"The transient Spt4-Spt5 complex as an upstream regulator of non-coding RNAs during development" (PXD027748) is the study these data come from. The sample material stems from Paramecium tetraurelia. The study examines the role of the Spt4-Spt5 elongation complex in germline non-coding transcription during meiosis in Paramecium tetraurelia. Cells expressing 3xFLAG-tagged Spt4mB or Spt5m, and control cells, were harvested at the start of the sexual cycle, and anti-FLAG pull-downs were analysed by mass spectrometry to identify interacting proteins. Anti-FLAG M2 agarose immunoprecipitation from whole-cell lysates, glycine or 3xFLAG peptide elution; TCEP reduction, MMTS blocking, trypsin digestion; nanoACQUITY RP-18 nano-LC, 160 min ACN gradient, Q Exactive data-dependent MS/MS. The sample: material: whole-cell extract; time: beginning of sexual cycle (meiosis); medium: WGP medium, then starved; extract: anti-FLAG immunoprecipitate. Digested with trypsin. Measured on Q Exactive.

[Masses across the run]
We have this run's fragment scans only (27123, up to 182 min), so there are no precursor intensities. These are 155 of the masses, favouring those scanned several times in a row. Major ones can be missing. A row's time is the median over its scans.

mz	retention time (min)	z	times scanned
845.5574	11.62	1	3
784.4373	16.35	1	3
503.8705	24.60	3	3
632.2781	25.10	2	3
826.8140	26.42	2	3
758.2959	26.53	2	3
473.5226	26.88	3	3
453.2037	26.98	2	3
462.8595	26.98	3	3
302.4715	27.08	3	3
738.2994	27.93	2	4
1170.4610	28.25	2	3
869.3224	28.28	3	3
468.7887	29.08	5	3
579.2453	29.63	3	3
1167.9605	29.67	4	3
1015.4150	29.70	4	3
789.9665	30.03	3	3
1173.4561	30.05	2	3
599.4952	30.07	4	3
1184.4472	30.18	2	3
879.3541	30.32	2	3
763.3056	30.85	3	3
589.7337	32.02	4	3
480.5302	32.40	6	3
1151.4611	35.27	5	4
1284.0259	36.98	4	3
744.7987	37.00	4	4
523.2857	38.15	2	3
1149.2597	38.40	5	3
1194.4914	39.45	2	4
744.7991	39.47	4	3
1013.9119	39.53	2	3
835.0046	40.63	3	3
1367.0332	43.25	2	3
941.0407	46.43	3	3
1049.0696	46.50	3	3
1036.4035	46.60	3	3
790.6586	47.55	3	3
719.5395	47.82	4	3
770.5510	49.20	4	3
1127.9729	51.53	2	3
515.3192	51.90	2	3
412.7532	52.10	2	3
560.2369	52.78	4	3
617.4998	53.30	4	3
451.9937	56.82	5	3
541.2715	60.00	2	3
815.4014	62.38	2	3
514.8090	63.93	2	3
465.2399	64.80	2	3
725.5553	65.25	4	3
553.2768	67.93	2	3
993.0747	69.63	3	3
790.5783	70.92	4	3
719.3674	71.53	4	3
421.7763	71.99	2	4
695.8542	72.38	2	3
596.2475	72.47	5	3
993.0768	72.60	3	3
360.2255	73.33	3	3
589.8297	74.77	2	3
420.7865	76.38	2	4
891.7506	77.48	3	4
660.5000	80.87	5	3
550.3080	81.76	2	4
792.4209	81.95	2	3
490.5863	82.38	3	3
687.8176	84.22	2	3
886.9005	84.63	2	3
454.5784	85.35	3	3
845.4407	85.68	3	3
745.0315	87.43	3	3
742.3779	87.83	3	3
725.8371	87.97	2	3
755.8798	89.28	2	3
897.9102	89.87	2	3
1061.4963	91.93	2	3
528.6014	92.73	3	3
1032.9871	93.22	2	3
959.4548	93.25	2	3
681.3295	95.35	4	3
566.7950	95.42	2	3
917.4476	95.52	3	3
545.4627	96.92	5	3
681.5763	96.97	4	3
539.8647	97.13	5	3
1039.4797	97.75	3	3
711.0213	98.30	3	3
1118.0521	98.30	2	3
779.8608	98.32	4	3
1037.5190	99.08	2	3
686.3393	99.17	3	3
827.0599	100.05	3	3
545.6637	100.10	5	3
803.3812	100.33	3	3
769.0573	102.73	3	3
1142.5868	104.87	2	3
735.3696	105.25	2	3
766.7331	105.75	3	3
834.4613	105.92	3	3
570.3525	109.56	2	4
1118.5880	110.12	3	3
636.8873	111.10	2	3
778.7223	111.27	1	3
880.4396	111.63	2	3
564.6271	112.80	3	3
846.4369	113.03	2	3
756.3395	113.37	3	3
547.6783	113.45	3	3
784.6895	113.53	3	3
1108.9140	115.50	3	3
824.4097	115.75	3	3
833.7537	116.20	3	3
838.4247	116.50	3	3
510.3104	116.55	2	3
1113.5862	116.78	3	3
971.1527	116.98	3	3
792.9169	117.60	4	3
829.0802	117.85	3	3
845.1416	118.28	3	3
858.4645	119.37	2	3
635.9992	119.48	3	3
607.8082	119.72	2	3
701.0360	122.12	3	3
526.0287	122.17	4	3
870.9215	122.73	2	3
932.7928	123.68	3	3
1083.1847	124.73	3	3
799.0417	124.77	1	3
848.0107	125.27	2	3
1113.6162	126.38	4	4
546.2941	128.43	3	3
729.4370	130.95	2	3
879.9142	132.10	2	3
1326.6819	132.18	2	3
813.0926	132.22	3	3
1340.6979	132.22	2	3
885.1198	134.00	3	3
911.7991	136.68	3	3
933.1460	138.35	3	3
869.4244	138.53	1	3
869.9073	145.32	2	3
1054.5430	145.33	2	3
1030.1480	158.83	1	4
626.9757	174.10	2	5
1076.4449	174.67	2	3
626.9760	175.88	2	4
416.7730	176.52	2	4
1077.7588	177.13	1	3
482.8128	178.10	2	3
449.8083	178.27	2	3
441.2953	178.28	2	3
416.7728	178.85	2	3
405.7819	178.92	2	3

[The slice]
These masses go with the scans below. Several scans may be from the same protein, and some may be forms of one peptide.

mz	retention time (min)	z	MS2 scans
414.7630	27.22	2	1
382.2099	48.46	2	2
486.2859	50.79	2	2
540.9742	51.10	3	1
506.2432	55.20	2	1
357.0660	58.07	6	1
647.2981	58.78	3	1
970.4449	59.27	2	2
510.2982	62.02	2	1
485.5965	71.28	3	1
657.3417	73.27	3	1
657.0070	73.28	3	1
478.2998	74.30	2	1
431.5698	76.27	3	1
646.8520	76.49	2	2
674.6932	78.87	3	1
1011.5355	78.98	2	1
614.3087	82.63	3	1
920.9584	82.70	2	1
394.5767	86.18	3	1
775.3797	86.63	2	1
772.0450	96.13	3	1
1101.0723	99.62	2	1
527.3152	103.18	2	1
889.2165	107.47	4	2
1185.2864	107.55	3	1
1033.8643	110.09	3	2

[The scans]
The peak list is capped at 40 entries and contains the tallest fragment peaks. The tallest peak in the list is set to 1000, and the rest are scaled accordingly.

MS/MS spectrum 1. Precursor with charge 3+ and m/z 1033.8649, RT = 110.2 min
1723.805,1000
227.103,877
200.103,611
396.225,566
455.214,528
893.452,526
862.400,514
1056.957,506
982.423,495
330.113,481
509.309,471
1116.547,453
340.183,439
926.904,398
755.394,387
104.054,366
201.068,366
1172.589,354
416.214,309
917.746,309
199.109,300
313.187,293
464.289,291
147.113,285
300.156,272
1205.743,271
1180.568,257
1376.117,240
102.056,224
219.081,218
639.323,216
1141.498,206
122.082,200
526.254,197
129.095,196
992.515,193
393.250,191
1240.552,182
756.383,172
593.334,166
Suggested sequence: AQLATGNVLPIGQIPEGTVVCNLEEHPGDK (prob. 90%)
Source protein: Chromosome undetermined scaffold_130, whole genome shotgun sequence (GSPATT00025115001, A0BVS2)
Identified fragments: 147.11: y1, 416.21: y4, 1141.50: y10, 1240.55: y11, 1723.81: y16, 862.40: y16 2+, 1116.55: y21 2+, 200.10: b2, 313.19: b3, 755.39: b8, 396.23: int(PIGQ), 509.31: int(PIGQI), 102.06: immonium E

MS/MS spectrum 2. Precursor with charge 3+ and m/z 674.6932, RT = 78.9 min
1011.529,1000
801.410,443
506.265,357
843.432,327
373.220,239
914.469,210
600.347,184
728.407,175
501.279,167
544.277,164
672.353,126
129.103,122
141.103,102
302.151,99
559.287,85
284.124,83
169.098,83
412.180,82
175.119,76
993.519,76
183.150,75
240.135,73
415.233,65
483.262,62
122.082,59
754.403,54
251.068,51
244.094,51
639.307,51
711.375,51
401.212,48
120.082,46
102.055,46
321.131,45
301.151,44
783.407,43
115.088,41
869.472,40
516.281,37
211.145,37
Suggested sequence: KEPGFLEPLPADQVQPTR (prob. 99%)
Source protein: DNA/RNA-binding protein Alba-like domain-containing protein (GSPATT00033275001, A0BY05)
Identified fragments: 175.12: y1, 373.22: y3, 501.28: y4, 600.35: y5, 728.41: y6, 843.43: y7, 914.47: y8, 1011.53: y9, 506.27: y9 2+, 559.29: b5, 801.41: b7, 401.21: b7 2+, 711.38: y6-NH3, 993.52: y9-H2O, 240.14: b2-H2O, 169.10: b3-H2O 2+, 783.41: b7-H2O, 183.15: int(PL-CO), 211.15: int(PL), 244.09: int(DQ), 284.12: int(EPG), 302.15: int(PGF), 412.18: int(PADQ), 415.23: int(PGFL), 544.28: int(PGFLE), 639.31: int(PADQVQ), 102.06: immonium E, 120.08: immonium F

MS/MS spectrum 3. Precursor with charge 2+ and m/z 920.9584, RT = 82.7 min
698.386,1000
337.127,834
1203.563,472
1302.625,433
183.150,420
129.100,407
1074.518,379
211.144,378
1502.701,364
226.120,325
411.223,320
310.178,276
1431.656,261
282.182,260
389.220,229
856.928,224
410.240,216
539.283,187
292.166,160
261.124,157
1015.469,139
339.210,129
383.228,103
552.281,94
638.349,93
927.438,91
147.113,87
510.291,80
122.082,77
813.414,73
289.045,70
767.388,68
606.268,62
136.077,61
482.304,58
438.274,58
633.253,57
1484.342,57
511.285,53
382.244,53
Suggested sequence: GAPLAEVEFNDPYKYK (prob. 99%)
Source protein: Chromosome undetermined scaffold_130, whole genome shotgun sequence (GSPATT00025115001, A0BVS2)
Identified fragments: 147.11: y1, 310.18: y2, 438.27: y3, 698.39: y5, 813.41: y6, 1074.52: y8, 1203.56: y9, 1302.63: y10, 1431.66: y11, 1502.70: y12, 856.93: y14 2+, 226.12: b3, 410.24: b5, 539.28: b6, 638.35: b7, 767.39: b8, 292.17: y2-H2O, 382.24: a5, 511.29: a6, 183.15: int(PL-CO), 211.14: int(PL), 261.12: int(PY), 282.18: int(APL), 389.22: int(PYK), 411.22: int(PLAE), 510.29: int(PLAEV), 552.28: int(PYKY), 136.08: immonium Y

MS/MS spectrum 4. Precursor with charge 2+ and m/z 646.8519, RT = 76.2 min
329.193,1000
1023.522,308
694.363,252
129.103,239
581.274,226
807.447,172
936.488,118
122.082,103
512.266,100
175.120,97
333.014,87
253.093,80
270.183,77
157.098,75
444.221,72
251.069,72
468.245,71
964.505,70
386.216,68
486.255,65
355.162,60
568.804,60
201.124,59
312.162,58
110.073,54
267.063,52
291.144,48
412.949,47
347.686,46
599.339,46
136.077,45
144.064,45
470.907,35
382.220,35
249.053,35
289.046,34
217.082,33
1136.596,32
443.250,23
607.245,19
Suggested sequence: GVISEIIHDPGR (prob. 99%)
Source protein: a variant or close relative of Chromosome undetermined scaffold_130, whole genome shotgun sequence (GSPATT00025115001, A0BVS2)
Identified fragments: 175.12: y1, 329.19: y3, 444.22: y4, 581.27: y5, 694.36: y6, 347.69: y6 2+, 807.45: y7, 936.49: y8, 1023.52: y9, 512.27: y9 2+, 1136.60: y10, 568.80: y10 2+, 157.10: b2, 270.18: b3, 486.26: b5, 599.34: b6, 964.51: b9, 312.16: y3-NH3, 468.25: b5-H2O, 129.10: a2, 201.12: int(IS), 217.08: int(SE), 253.09: int(HD), 443.25: int(ISEI), 110.07: immonium H

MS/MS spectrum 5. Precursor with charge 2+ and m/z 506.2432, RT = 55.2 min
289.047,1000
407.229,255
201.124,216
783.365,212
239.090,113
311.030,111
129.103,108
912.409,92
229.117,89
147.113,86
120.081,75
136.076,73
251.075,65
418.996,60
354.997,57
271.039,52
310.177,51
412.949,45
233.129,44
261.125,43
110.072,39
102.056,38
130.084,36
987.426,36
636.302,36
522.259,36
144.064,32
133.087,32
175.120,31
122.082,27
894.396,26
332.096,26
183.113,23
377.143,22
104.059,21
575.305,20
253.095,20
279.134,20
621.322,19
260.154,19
Suggested sequence: VEFNDPYK (prob. 99%)
Source protein: Chromosome undetermined scaffold_130, whole genome shotgun sequence (GSPATT00025115001, A0BVS2)
Identified fragments: 147.11: y1, 310.18: y2, 407.23: y3, 522.26: y4, 636.30: y5, 783.37: y6, 912.41: y7, 229.12: b2, 129.10: y1-H2O, 130.08: y1-NH3, 894.40: y7-H2O, 201.12: a2, 102.06: immonium E, 120.08: immonium F, 136.08: immonium Y

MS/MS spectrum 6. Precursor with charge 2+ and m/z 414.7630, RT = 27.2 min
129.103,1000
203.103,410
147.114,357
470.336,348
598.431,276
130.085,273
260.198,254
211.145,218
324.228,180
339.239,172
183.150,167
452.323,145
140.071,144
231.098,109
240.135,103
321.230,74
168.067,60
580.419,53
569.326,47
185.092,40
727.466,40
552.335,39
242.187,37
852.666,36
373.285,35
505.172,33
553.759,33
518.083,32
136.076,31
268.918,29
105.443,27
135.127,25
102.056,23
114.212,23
Suggested sequence: TEKPILK (prob. 99%)
Source protein: Chromosome undetermined scaffold_130, whole genome shotgun sequence (GSPATT00025115001, A0BVS2)
Identified fragments: 147.11: y1, 260.20: y2, 373.29: y3, 470.34: y4, 598.43: y5, 727.47: y6, 231.10: b2, 569.33: b5, 129.10: y1-H2O, 130.09: y1-NH3, 242.19: y2-H2O, 452.32: y4-H2O, 203.10: a2, 183.15: int(PI-CO), 211.15: int(PI), 324.23: int(PIL), 339.24: int(KPI), 102.06: immonium E

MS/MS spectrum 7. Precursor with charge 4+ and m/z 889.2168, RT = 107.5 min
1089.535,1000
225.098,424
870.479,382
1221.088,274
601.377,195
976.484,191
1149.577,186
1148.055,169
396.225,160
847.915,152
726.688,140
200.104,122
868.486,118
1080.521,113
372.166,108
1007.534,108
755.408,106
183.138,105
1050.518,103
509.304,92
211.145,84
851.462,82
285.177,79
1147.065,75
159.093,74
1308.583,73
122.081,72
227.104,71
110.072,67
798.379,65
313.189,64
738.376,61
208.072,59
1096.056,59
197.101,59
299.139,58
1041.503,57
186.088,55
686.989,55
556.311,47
Relative to scan 1, this peptide measures about 454.27 Da heavier. Shared peaks include scan 1's b2, b3 and b8. Moved by the same mass, divided by the ion's charge: that scan's y1 to 601.38 (y6 here), y4 to 870.48 (y9 here), y16 2+ to 1089.54 (y21 2+ here).
Suggested sequence: AQLATGNVLPIGQIPEGTVVCNLEEHPGDKGALGR (prob. 90%)
Source protein: Chromosome undetermined scaffold_130, whole genome shotgun sequence (GSPATT00025115001, A0BVS2)
Identified fragments: 601.38: y6, 870.48: y9, 1007.53: y10, 798.38: y15 2+, 847.92: y16 2+, 976.48: y19 2+, 1089.54: y21 2+, 726.69: y21 3+, 200.10: b2, 313.19: b3, 755.41: b8, 868.49: b9, 1080.52: y21-H2O 2+, 738.38: b8-NH3, 851.46: b9-NH3, 186.09: int(GQ), 211.15: int(LP), 227.10: int(PE), 396.23: int(PIGQ), 509.30: int(PIGQI), 110.07: immonium H

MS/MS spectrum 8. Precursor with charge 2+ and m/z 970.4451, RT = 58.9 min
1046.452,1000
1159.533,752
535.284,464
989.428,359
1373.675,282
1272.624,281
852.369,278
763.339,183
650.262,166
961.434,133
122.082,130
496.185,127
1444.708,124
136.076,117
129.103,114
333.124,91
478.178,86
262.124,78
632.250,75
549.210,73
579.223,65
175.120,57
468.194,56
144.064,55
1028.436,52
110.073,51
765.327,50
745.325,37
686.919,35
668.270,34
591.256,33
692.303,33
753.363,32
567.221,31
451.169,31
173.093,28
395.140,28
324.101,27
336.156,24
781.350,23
Suggested sequence: ATGCYATIIGHSDDGTTTR (prob. 99%)
Source protein: Chromosome undetermined scaffold_130, whole genome shotgun sequence (GSPATT00025115001, A0BVS2)
Identified fragments: 175.12: y1, 535.28: y5, 765.33: y7, 852.37: y8, 989.43: y9, 1046.45: y10, 1159.53: y11, 1272.62: y12, 1373.68: y13, 1444.71: y14, 173.09: b2, 333.12: b4, 496.19: b5, 567.22: b6, 668.27: b7, 781.35: b8, 1028.44: y10-H2O, 478.18: b5-H2O, 549.21: b6-H2O, 650.26: b7-H2O, 763.34: b8-H2O, 468.19: a5, 753.36: a8, 961.43: precursor-H2O 2+, 324.10: int(GCY), 336.16: int(YAT), 395.14: int(GCYA), 110.07: immonium H, 136.08: immonium Y

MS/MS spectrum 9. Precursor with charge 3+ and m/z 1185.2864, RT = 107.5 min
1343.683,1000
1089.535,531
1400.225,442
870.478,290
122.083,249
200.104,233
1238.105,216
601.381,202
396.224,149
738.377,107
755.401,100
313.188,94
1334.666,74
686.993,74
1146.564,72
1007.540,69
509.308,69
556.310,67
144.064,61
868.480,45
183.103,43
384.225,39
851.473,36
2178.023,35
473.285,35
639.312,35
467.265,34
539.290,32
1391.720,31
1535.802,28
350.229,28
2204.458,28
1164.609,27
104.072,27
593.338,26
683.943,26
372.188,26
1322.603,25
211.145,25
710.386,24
The same neutral mass as scan 7, in a different charge state and at about the same time. Recurring here: that scan's b2, b3, b8, b9, y6, y9, y10 and y21 2+.
Suggested sequence: AQLATGNVLPIGQIPEGTVVCNLEEHPGDKGALGR (prob. 90%)
Source protein: Chromosome undetermined scaffold_130, whole genome shotgun sequence (GSPATT00025115001, A0BVS2)
Identified fragments: 473.29: y5, 601.38: y6, 870.48: y9, 1007.54: y10, 1089.54: y21 2+, 1343.68: y26 2+, 1400.23: y27 2+, 200.10: b2, 313.19: b3, 384.23: b4, 755.40: b8, 868.48: b9, 1334.67: y26-H2O 2+, 1391.72: y27-NH3 2+, 467.27: b5-H2O, 639.31: b7-NH3, 738.38: b8-NH3, 851.47: b9-NH3, 211.15: int(LP), 372.19: int(TGNV), 396.22: int(PIGQ), 509.31: int(PIGQI)

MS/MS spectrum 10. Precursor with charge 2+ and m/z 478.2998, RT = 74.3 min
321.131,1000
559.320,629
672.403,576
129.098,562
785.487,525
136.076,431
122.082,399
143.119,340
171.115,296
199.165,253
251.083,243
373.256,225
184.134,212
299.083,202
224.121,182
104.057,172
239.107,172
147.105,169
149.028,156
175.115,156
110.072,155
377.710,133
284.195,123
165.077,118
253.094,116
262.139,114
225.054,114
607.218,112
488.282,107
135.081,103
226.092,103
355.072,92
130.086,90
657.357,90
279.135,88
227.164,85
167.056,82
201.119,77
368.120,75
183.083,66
Suggested sequence: AVIIADVVR (prob. 99%)
Source protein: DNA/RNA-binding protein Alba-like domain-containing protein (GSPATT00033275001, A0BY05)
Identified fragments: 373.26: y3, 488.28: y4, 559.32: y5, 672.40: y6, 785.49: y7, 171.12: b2, 284.20: b3, 143.12: a2

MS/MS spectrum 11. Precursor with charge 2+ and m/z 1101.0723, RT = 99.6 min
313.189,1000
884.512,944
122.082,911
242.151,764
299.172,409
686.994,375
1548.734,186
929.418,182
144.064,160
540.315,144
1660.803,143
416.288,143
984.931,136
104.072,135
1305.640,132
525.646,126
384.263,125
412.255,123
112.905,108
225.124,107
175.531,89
Suggested sequence: IQAVQINEEYEPLEEGLVK (prob. 90%)
Source protein: DNA/RNA-binding protein Alba-like domain-containing protein (GSPATT00033275001, A0BY05)
Identified fragments: 416.29: y4, 884.51: y8, 1305.64: y11, 1548.73: y13, 242.15: b2, 313.19: b3, 412.26: b4, 540.32: b5, 225.12: b2-NH3, 384.26: a4, 299.17: int(QAV)

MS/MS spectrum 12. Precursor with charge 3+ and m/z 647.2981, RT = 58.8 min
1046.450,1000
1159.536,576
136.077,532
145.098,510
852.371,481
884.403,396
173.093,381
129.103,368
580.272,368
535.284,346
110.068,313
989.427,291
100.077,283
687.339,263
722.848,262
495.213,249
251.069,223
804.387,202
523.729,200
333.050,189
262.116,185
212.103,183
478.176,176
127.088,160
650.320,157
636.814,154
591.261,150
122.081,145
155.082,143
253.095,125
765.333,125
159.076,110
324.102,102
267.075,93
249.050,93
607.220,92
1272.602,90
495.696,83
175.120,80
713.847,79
The same neutral mass as scan 8, at another charge and at about the same time. The peaks in common include scan 8's b2, y1, y5, y7, y8, y9, y10 and y11.
Suggested sequence: ATGCYATIIGHSDDGTTTR (prob. 99%)
Source protein: Chromosome undetermined scaffold_130, whole genome shotgun sequence (GSPATT00025115001, A0BVS2)
Identified fragments: 175.12: y1, 535.28: y5, 650.32: y6, 765.33: y7, 852.37: y8, 989.43: y9, 495.21: y9 2+, 1046.45: y10, 523.73: y10 2+, 1159.54: y11, 580.27: y11 2+, 636.81: y12 2+, 687.34: y13 2+, 722.85: y14 2+, 804.39: y15 2+, 884.40: y17 2+, 173.09: b2, 713.85: y14-H2O 2+, 155.08: b2-H2O, 212.10: b3-H2O, 478.18: b5-H2O, 145.10: a2, 159.08: int(TG), 324.10: int(GCY), 136.08: immonium Y

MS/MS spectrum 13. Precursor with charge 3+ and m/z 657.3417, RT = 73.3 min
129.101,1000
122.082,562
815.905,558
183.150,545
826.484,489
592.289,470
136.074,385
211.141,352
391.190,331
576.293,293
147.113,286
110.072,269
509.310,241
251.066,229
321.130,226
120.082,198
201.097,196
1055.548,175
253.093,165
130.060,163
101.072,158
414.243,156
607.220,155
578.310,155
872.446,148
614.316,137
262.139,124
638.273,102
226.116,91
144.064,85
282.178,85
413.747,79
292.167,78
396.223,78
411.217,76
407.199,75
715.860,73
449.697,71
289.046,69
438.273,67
Suggested sequence: GAPLAEVEFNDPYKYKK at M+1 (prob. 90%)
Source protein: Chromosome undetermined scaffold_130, whole genome shotgun sequence (GSPATT00025115001, A0BVS2)
Identified fragments: 147.11: y1, 438.27: y3, 826.48: y6, 413.75: y6 2+, 1055.55: y8, 715.86: y11 2+, 815.91: y13 2+, 872.45: y14 2+, 614.32: y15 3+, 226.12: b3, 129.10: y1-H2O, 101.07: a2, 282.18: int(APL), 120.08: immonium F, 136.07: immonium Y

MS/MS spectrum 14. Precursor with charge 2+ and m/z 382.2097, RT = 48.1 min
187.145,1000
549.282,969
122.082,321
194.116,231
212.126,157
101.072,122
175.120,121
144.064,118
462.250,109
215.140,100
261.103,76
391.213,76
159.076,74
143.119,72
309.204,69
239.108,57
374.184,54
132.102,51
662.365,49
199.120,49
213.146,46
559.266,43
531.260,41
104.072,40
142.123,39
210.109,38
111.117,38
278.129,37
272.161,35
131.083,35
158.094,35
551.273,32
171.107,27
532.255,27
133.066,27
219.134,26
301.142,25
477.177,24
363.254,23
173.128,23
Suggested sequence: TLSALCR (prob. 99%)
Source protein: Chromosome undetermined scaffold_130, whole genome shotgun sequence (GSPATT00025115001, A0BVS2)
Identified fragments: 175.12: y1, 278.13: y2, 391.21: y3, 462.25: y4, 549.28: y5, 662.37: y6, 215.14: b2, 158.09: y1-NH3, 261.10: y2-NH3, 374.18: y3-NH3, 532.26: y5-NH3, 187.15: a2, 131.08: int(SA-CO), 159.08: int(SA), 272.16: int(LSA)

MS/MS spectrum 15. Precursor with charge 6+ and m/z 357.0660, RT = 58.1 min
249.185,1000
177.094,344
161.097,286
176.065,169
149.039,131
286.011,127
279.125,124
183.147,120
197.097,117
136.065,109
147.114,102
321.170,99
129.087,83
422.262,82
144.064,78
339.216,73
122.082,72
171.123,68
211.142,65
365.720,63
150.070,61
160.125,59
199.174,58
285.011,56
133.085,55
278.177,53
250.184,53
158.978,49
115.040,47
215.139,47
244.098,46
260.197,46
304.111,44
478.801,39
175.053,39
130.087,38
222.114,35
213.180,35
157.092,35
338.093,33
Suggested sequence: unidentified

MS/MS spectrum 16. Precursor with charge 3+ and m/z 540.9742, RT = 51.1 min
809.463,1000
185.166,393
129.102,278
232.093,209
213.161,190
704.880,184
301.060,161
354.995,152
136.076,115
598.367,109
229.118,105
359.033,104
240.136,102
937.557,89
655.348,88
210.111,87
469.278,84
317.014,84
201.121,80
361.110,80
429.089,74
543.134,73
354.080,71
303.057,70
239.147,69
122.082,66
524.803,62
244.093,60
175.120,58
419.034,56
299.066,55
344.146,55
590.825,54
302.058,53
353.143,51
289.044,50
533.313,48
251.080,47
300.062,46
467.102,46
Suggested sequence: IVVEDQKPNPNVIR (prob. 99%)
Source protein: DNA/RNA-binding protein Alba-like domain-containing protein (GSPATT00033275001, A0BY05)
Identified fragments: 175.12: y1, 598.37: y5, 809.46: y7, 937.56: y8, 469.28: y8 2+, 533.31: y9 2+, 590.83: y10 2+, 655.35: y11 2+, 704.88: y12 2+, 213.16: b2, 524.80: y9-NH3 2+, 185.17: a2, 229.12: int(VE), 244.09: int(DQ), 344.15: int(VED)

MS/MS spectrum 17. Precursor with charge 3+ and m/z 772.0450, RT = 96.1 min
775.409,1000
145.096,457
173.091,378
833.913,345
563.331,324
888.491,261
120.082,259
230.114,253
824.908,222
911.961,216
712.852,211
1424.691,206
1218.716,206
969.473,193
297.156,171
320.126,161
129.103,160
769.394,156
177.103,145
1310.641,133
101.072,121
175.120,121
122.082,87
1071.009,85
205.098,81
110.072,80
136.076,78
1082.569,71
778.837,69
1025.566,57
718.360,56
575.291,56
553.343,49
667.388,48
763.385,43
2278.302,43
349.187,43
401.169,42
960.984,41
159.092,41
Suggested sequence: TAGFDGVEINGGNGHLPDQFLR (prob. 99%)
Source protein: NADH:flavin oxidoreductase/NADH oxidase N-terminal domain-containing protein (GSPATT00007851001, A0CIU9)
Identified fragments: 175.12: y1, 563.33: y4, 775.41: y6, 888.49: y7, 1025.57: y8, 1082.57: y9, 1310.64: y12, 1424.69: y13, 712.85: y13 2+, 769.39: y14 2+, 833.91: y15 2+, 911.96: y17 2+, 969.47: y18 2+, 173.09: b2, 230.11: b3, 824.91: y15-H2O 2+, 145.10: a2, 177.10: int(GF-CO), 205.10: int(GF), 110.07: immonium H, 120.08: immonium F

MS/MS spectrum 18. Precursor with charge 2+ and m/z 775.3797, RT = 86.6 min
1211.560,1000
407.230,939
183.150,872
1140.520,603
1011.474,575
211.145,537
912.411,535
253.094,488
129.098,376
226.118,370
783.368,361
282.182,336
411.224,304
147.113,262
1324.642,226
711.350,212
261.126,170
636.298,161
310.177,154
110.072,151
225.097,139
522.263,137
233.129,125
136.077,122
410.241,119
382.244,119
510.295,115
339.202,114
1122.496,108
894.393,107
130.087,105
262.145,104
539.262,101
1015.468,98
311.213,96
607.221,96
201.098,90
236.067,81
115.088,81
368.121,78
Against scan 3, the neutral mass is about 291.16 Da lighter. Shared peaks include that scan's b3, b5, y1 and y2. Moved by the same mass: scan 3's y5 to 407.23 (y3 here), y6 to 522.26 (y4 here), y8 to 783.37 (y6 here), y9 to 912.41 (y7 here), y10 to 1011.47 (y8 here).
Suggested sequence: GAPLAEVEFNDPYK (prob. 99%)
Source protein: Chromosome undetermined scaffold_130, whole genome shotgun sequence (GSPATT00025115001, A0BVS2)
Identified fragments: 147.11: y1, 310.18: y2, 407.23: y3, 522.26: y4, 636.30: y5, 783.37: y6, 912.41: y7, 1011.47: y8, 1140.52: y9, 1211.56: y10, 1324.64: y11, 711.35: y12 2+, 226.12: b3, 339.20: b4, 410.24: b5, 130.09: y1-NH3, 894.39: y7-H2O, 382.24: a5, 183.15: int(PL-CO), 211.15: int(PL), 233.13: int(PY-CO), 261.13: int(PY), 282.18: int(APL), 411.22: int(PLAE), 510.30: int(PLAEV), 136.08: immonium Y

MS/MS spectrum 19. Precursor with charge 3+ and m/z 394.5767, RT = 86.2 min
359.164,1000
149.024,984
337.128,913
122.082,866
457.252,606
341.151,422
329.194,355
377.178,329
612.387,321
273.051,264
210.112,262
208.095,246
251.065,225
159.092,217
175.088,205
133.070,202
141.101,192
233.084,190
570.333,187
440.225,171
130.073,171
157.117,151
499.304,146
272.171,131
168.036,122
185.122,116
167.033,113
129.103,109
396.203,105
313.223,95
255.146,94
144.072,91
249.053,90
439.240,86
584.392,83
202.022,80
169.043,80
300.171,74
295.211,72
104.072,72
Suggested sequence: KALWLLQGPR (prob. 99%)
Source protein: DNA/RNA-binding protein Alba-like domain-containing protein (GSPATT00033275001, A0BY05)
Identified fragments: 272.17: y2, 329.19: y3, 457.25: y4, 570.33: y5, 313.22: b3, 157.12: b3 2+, 499.30: b4, 612.39: b5, 255.15: y2-NH3, 439.24: y4-H2O, 440.23: y4-NH3, 295.21: b3-H2O, 584.39: a5, 159.09: immonium W

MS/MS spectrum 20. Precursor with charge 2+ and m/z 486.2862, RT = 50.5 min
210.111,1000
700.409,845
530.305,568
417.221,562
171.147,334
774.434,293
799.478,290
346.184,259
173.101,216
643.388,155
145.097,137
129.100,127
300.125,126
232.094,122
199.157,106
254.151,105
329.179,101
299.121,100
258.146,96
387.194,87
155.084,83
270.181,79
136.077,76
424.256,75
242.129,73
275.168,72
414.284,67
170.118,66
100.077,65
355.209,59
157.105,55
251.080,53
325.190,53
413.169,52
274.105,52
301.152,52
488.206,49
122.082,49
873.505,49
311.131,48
Suggested sequence: ATVGLIAGGGR (prob. 99%)
Source protein: Chromosome undetermined scaffold_130, whole genome shotgun sequence (GSPATT00025115001, A0BVS2)
Identified fragments: 346.18: y4, 417.22: y5, 530.31: y6, 643.39: y7, 700.41: y8, 799.48: y9, 329.18: b4, 155.08: b2-H2O, 254.15: b3-H2O, 424.26: b5-H2O, 145.10: a2, 258.15: int(TVG), 270.18: int(VGL)

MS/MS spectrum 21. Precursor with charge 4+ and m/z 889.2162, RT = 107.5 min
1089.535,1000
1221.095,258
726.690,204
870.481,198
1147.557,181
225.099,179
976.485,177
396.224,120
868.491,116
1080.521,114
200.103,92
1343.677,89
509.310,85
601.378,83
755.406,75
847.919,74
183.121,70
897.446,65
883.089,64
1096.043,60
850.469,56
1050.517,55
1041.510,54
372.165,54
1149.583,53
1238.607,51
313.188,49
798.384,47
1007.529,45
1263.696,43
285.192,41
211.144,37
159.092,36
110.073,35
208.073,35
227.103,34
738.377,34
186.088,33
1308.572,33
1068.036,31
Same neutral mass as scan 9, at another charge and at about the same time. Shared peaks include scan 9's b3, b8, b9, y6, y9, y10, y21 2+ and y26 2+.
Suggested sequence: AQLATGNVLPIGQIPEGTVVCNLEEHPGDKGALGR (prob. 90%)
Source protein: Chromosome undetermined scaffold_130, whole genome shotgun sequence (GSPATT00025115001, A0BVS2)
Identified fragments: 601.38: y6, 870.48: y9, 1007.53: y10, 798.38: y15 2+, 847.92: y16 2+, 897.45: y17 2+, 976.49: y19 2+, 1089.54: y21 2+, 726.69: y21 3+, 1238.61: y24 2+, 1343.68: y26 2+, 200.10: b2, 313.19: b3, 755.41: b8, 868.49: b9, 1263.70: b13, 1080.52: y21-H2O 2+, 738.38: b8-NH3, 850.47: b9-H2O, 285.19: a3, 186.09: int(GQ), 211.14: int(LP), 227.10: int(PE), 396.22: int(PIGQ), 509.31: int(PIGQI), 110.07: immonium H

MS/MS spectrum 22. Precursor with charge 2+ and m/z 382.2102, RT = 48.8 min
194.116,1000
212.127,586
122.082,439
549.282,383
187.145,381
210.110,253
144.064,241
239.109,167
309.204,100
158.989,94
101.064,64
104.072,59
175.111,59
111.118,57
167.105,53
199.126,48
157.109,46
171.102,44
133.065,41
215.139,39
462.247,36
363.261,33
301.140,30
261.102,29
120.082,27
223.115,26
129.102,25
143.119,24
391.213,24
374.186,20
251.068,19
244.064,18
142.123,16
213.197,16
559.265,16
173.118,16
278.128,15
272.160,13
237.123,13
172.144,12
The same precursor as scan 14. Shared peaks include that scan's b2, y2, y3, y4 and y5.
Suggested sequence: TLSALCR (prob. 90%)
Source protein: Chromosome undetermined scaffold_130, whole genome shotgun sequence (GSPATT00025115001, A0BVS2)
Identified fragments: 278.13: y2, 391.21: y3, 462.25: y4, 549.28: y5, 215.14: b2, 157.11: y1-H2O, 261.10: y2-NH3, 374.19: y3-NH3, 223.12: y4-NH3 2+, 187.15: a2, 272.16: int(LSA)

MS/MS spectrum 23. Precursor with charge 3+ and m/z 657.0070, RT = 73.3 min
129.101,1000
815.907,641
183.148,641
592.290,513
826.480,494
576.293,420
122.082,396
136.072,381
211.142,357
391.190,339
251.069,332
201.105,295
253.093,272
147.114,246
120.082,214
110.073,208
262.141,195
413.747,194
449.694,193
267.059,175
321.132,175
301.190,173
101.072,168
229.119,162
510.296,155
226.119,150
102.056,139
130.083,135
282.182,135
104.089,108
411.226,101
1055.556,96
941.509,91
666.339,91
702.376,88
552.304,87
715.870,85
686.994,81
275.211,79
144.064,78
Compared with scan 3, the neutral mass is about 128.10 Da heavier. The peaks in common include scan 3's b3 and y1. Moved by the same mass: that scan's y5 to 826.48 (y6 here), y6 to 941.51 (y7 here).
Suggested sequence: GAPLAEVEFNDPYKYKK (prob. 99%)
Source protein: Chromosome undetermined scaffold_130, whole genome shotgun sequence (GSPATT00025115001, A0BVS2)
Identified fragments: 147.11: y1, 275.21: y2, 826.48: y6, 413.75: y6 2+, 941.51: y7, 1055.56: y8, 666.34: y10 2+, 715.87: y11 2+, 815.91: y13 2+, 226.12: b3, 101.07: a2, 282.18: int(APL), 411.23: int(PLAE), 510.30: int(PLAEV), 102.06: immonium E, 120.08: immonium F

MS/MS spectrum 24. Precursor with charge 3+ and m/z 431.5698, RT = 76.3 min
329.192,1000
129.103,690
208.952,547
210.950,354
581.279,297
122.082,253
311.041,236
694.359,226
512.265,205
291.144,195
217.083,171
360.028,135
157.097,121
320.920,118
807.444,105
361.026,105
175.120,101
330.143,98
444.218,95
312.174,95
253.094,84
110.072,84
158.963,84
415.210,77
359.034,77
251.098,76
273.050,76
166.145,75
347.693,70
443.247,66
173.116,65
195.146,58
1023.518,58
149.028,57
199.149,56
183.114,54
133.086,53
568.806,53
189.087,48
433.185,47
Same neutral mass as scan 4, in a different charge state and at about the same time. Recurring here: scan 4's y3, y4, y5, y6, y7, y9, y9 2+ and y10 2+.
Suggested sequence: GVISEIIHDPGR (prob. 99%)
Source protein: a variant or close relative of Chromosome undetermined scaffold_130, whole genome shotgun sequence (GSPATT00025115001, A0BVS2)
Identified fragments: 175.12: y1, 329.19: y3, 444.22: y4, 581.28: y5, 291.14: y5 2+, 694.36: y6, 807.44: y7, 1023.52: y9, 512.27: y9 2+, 568.81: y10 2+, 157.10: b2, 129.10: a2, 189.09: int(SE-CO), 217.08: int(SE), 253.09: int(HD), 443.25: int(ISEI), 110.07: immonium H

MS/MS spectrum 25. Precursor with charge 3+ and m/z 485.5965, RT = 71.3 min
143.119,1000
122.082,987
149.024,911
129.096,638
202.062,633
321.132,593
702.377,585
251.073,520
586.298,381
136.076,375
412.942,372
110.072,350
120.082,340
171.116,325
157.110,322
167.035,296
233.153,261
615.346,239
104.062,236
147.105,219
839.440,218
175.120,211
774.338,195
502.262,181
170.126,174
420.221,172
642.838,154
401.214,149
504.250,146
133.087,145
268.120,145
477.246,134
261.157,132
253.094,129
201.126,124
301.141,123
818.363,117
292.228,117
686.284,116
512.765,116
Suggested sequence: GILFANHSITPER (prob. 99%)
Source protein: NADH:flavin oxidoreductase/NADH oxidase N-terminal domain-containing protein (GSPATT00007851001, A0CIU9)
Identified fragments: 175.12: y1, 401.21: y3, 502.26: y4, 615.35: y5, 702.38: y6, 839.44: y7, 420.22: y7 2+, 477.25: y8 2+, 512.77: y9 2+, 586.30: y10 2+, 642.84: y11 2+, 157.11: y1-H2O, 504.25: y9-NH3 2+, 143.12: a2, 110.07: immonium H, 120.08: immonium F

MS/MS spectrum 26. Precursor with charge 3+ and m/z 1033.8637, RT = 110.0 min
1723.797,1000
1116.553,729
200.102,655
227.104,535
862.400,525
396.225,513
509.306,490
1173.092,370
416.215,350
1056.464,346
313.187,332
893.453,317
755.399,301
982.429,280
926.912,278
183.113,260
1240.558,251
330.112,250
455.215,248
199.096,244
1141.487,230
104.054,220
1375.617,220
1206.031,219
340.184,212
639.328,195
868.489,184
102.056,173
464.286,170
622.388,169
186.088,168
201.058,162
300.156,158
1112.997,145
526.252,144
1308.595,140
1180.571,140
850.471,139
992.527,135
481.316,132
Same precursor as scan 1 and at about the same time. Shared peaks include that scan's b3, b8, y4, y10, y11, y16, y16 2+ and y21 2+.
Suggested sequence: AQLATGNVLPIGQIPEGTVVCNLEEHPGDK (prob. 90%)
Source protein: Chromosome undetermined scaffold_130, whole genome shotgun sequence (GSPATT00025115001, A0BVS2)
Identified fragments: 416.22: y4, 1141.49: y10, 1240.56: y11, 1723.80: y16, 862.40: y16 2+, 1116.55: y21 2+, 1173.09: y22 2+, 200.10: b2, 313.19: b3, 755.40: b8, 868.49: b9, 850.47: b9-H2O, 186.09: int(GQ), 227.10: int(PE), 340.18: int(IPE), 396.23: int(PIGQ), 509.31: int(PIGQI), 102.06: immonium E

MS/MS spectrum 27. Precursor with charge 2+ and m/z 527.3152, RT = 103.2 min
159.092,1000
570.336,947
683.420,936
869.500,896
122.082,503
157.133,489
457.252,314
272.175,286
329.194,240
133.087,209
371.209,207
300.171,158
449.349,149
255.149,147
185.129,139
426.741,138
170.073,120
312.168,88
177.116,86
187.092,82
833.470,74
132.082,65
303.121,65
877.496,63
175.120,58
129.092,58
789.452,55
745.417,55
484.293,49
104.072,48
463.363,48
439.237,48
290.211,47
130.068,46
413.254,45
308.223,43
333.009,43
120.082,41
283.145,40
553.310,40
Compared with scan 19, this peptide measures about 128.09 Da lighter. Shared peaks include that scan's y2, y3, y4 and y5. Moved by the same mass: that scan's b3 to 185.13 (b2 here), b4 to 371.21 (b3 here), b5 to 484.29 (b4 here).
Suggested sequence: ALWLLQGPR (prob. 99%)
Source protein: DNA/RNA-binding protein Alba-like domain-containing protein (GSPATT00033275001, A0BY05)
Identified fragments: 175.12: y1, 272.18: y2, 329.19: y3, 457.25: y4, 570.34: y5, 683.42: y6, 869.50: y7, 185.13: b2, 371.21: b3, 484.29: b4, 255.15: y2-NH3, 312.17: y3-NH3, 553.31: y5-NH3, 426.74: y7-NH3 2+, 157.13: a2, 300.17: int(LW), 413.25: int(LWL), 159.09: immonium W

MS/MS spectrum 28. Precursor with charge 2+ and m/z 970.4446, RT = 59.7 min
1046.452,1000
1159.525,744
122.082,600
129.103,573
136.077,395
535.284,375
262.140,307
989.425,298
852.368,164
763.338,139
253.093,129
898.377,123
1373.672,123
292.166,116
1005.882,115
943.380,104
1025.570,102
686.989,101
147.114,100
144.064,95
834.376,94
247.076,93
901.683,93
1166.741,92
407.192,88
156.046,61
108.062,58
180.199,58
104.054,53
Same precursor as scan 8. Recurring here: that scan's y5, y8, y9, y10, y11 and y13.
Suggested sequence: ATGCYATIIGHSDDGTTTR (prob. 90%)
Source protein: Chromosome undetermined scaffold_130, whole genome shotgun sequence (GSPATT00025115001, A0BVS2)
Identified fragments: 535.28: y5, 852.37: y8, 989.43: y9, 1046.45: y10, 1159.53: y11, 1373.67: y13, 763.34: b8-H2O, 136.08: immonium Y

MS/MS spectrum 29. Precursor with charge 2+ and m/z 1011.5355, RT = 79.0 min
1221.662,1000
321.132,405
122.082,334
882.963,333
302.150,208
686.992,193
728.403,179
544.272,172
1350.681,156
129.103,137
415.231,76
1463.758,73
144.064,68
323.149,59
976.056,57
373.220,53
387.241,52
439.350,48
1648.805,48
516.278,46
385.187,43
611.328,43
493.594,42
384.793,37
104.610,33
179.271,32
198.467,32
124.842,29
Suggested sequence: KEPGFLEPLPADQVQPTR (prob. 90%)
Source protein: DNA/RNA-binding protein Alba-like domain-containing protein (GSPATT00033275001, A0BY05)
Identified fragments: 373.22: y3, 728.40: y6, 1221.66: y11, 611.33: y11 2+, 1350.68: y12, 1463.76: y13, 882.96: y16 2+, 302.15: int(PGF), 415.23: int(PGFL), 544.27: int(PGFLE)

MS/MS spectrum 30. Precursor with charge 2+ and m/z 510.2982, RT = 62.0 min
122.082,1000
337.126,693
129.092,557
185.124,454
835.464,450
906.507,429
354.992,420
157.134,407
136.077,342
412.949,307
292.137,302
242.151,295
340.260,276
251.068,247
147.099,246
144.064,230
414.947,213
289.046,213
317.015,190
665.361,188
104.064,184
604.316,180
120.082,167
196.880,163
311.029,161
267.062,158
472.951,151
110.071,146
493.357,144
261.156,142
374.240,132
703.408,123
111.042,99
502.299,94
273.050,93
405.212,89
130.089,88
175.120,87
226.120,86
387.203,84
Suggested sequence: IAGLYQINK (prob. 99%)
Source protein: DNA/RNA-binding protein Alba-like domain-containing protein (GSPATT00033275001, A0BY05)
Identified fragments: 261.16: y2, 374.24: y3, 502.30: y4, 665.36: y5, 835.46: y7, 906.51: y8, 242.15: b3, 157.13: a2, 405.21: int(LYQ), 136.08: immonium Y

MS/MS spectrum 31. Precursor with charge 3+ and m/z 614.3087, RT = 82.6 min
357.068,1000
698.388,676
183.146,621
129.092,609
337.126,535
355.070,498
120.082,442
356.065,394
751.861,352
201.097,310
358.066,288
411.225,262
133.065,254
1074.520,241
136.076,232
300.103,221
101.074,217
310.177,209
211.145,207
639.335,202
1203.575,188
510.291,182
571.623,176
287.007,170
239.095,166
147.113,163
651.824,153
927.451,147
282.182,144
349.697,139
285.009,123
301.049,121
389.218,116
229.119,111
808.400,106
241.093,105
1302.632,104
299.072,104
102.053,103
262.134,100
Same neutral mass as scan 3, in a different charge state and at about the same time. Recurring here: that scan's y1, y2, y5, y8, y9 and y10.
Suggested sequence: GAPLAEVEFNDPYKYK (prob. 99%)
Source protein: Chromosome undetermined scaffold_130, whole genome shotgun sequence (GSPATT00025115001, A0BVS2)
Identified fragments: 147.11: y1, 310.18: y2, 698.39: y5, 349.70: y5 2+, 927.45: y7, 1074.52: y8, 1203.58: y9, 1302.63: y10, 651.82: y10 2+, 751.86: y12 2+, 808.40: y13 2+, 571.62: y14 3+, 282.18: int(APL), 389.22: int(PYK), 411.23: int(PLAE), 510.29: int(PLAEV), 639.34: int(PLAEVE), 120.08: immonium F, 136.08: immonium Y

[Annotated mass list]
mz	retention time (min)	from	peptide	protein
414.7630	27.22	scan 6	TEKPILK	Chromosome undetermined scaffold_130, whole genome shotgun sequence (A0BVS2)
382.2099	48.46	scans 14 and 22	TLSALCR	Chromosome undetermined scaffold_130, whole genome shotgun sequence (A0BVS2)
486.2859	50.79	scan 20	ATVGLIAGGGR	Chromosome undetermined scaffold_130, whole genome shotgun sequence (A0BVS2)
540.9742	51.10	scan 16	IVVEDQKPNPNVIR	DNA/RNA-binding protein Alba-like domain-containing protein (A0BY05)
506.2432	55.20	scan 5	VEFNDPYK	Chromosome undetermined scaffold_130, whole genome shotgun sequence (A0BVS2)
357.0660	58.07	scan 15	unknown	-
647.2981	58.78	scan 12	ATGCYATIIGHSDDGTTTR	Chromosome undetermined scaffold_130, whole genome shotgun sequence (A0BVS2)
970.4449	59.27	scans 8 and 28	ATGCYATIIGHSDDGTTTR	Chromosome undetermined scaffold_130, whole genome shotgun sequence (A0BVS2)
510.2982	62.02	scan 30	IAGLYQINK	DNA/RNA-binding protein Alba-like domain-containing protein (A0BY05)
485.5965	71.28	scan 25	GILFANHSITPER	NADH:flavin oxidoreductase/NADH oxidase N-terminal domain-containing protein (A0CIU9)
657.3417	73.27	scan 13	GAPLAEVEFNDPYKYKK at M+1	Chromosome undetermined scaffold_130, whole genome shotgun sequence (A0BVS2)
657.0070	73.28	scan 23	GAPLAEVEFNDPYKYKK	Chromosome undetermined scaffold_130, whole genome shotgun sequence (A0BVS2)
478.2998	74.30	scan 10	AVIIADVVR	DNA/RNA-binding protein Alba-like domain-containing protein (A0BY05)
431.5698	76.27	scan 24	GVISEIIHDPGR	a variant or close relative of Chromosome undetermined scaffold_130, whole genome shotgun sequence (A0BVS2)
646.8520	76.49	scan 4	GVISEIIHDPGR	a variant or close relative of Chromosome undetermined scaffold_130, whole genome shotgun sequence (A0BVS2)
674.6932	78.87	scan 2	KEPGFLEPLPADQVQPTR	DNA/RNA-binding protein Alba-like domain-containing protein (A0BY05)
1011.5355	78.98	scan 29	KEPGFLEPLPADQVQPTR	DNA/RNA-binding protein Alba-like domain-containing protein (A0BY05)
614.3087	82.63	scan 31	GAPLAEVEFNDPYKYK	Chromosome undetermined scaffold_130, whole genome shotgun sequence (A0BVS2)
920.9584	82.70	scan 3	GAPLAEVEFNDPYKYK	Chromosome undetermined scaffold_130, whole genome shotgun sequence (A0BVS2)
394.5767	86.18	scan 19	KALWLLQGPR	DNA/RNA-binding protein Alba-like domain-containing protein (A0BY05)
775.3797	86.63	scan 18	GAPLAEVEFNDPYK	Chromosome undetermined scaffold_130, whole genome shotgun sequence (A0BVS2)
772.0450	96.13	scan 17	TAGFDGVEINGGNGHLPDQFLR	NADH:flavin oxidoreductase/NADH oxidase N-terminal domain-containing protein (A0CIU9)
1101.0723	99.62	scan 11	IQAVQINEEYEPLEEGLVK	DNA/RNA-binding protein Alba-like domain-containing protein (A0BY05)
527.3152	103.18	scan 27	ALWLLQGPR	DNA/RNA-binding protein Alba-like domain-containing protein (A0BY05)
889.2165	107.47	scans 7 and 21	AQLATGNVLPIGQIPEGTVVCNLEEHPGDKGALGR	Chromosome undetermined scaffold_130, whole genome shotgun sequence (A0BVS2)
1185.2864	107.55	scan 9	AQLATGNVLPIGQIPEGTVVCNLEEHPGDKGALGR	Chromosome undetermined scaffold_130, whole genome shotgun sequence (A0BVS2)
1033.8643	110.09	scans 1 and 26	AQLATGNVLPIGQIPEGTVVCNLEEHPGDK	Chromosome undetermined scaffold_130, whole genome shotgun sequence (A0BVS2)

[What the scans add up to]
- Scans 1, 3, 4, 5, 6, 7, 8, 9, 12, 13, 14, 18, 20, 21, 22, 23, 24, 26, 28 and 31: 11 peptides of Chromosome undetermined scaffold_130, whole genome shotgun sequence (GSPATT00025115001, A0BVS2) or of its close relatives.
- Scans 2, 10, 11, 16, 19, 27, 29 and 30: 7 peptides of DNA/RNA-binding protein Alba-like domain-containing protein (GSPATT00033275001, A0BY05). These scans cover residues 10-23, 36-45, 68-76, 79-106 and 130-147 of its 321 residues.
- Scans 17 and 25: 2 peptides of NADH:flavin oxidoreductase/NADH oxidase N-terminal domain-containing protein (GSPATT00007851001, A0CIU9). These scans cover residues 554-575 and 684-696 of its 760 residues.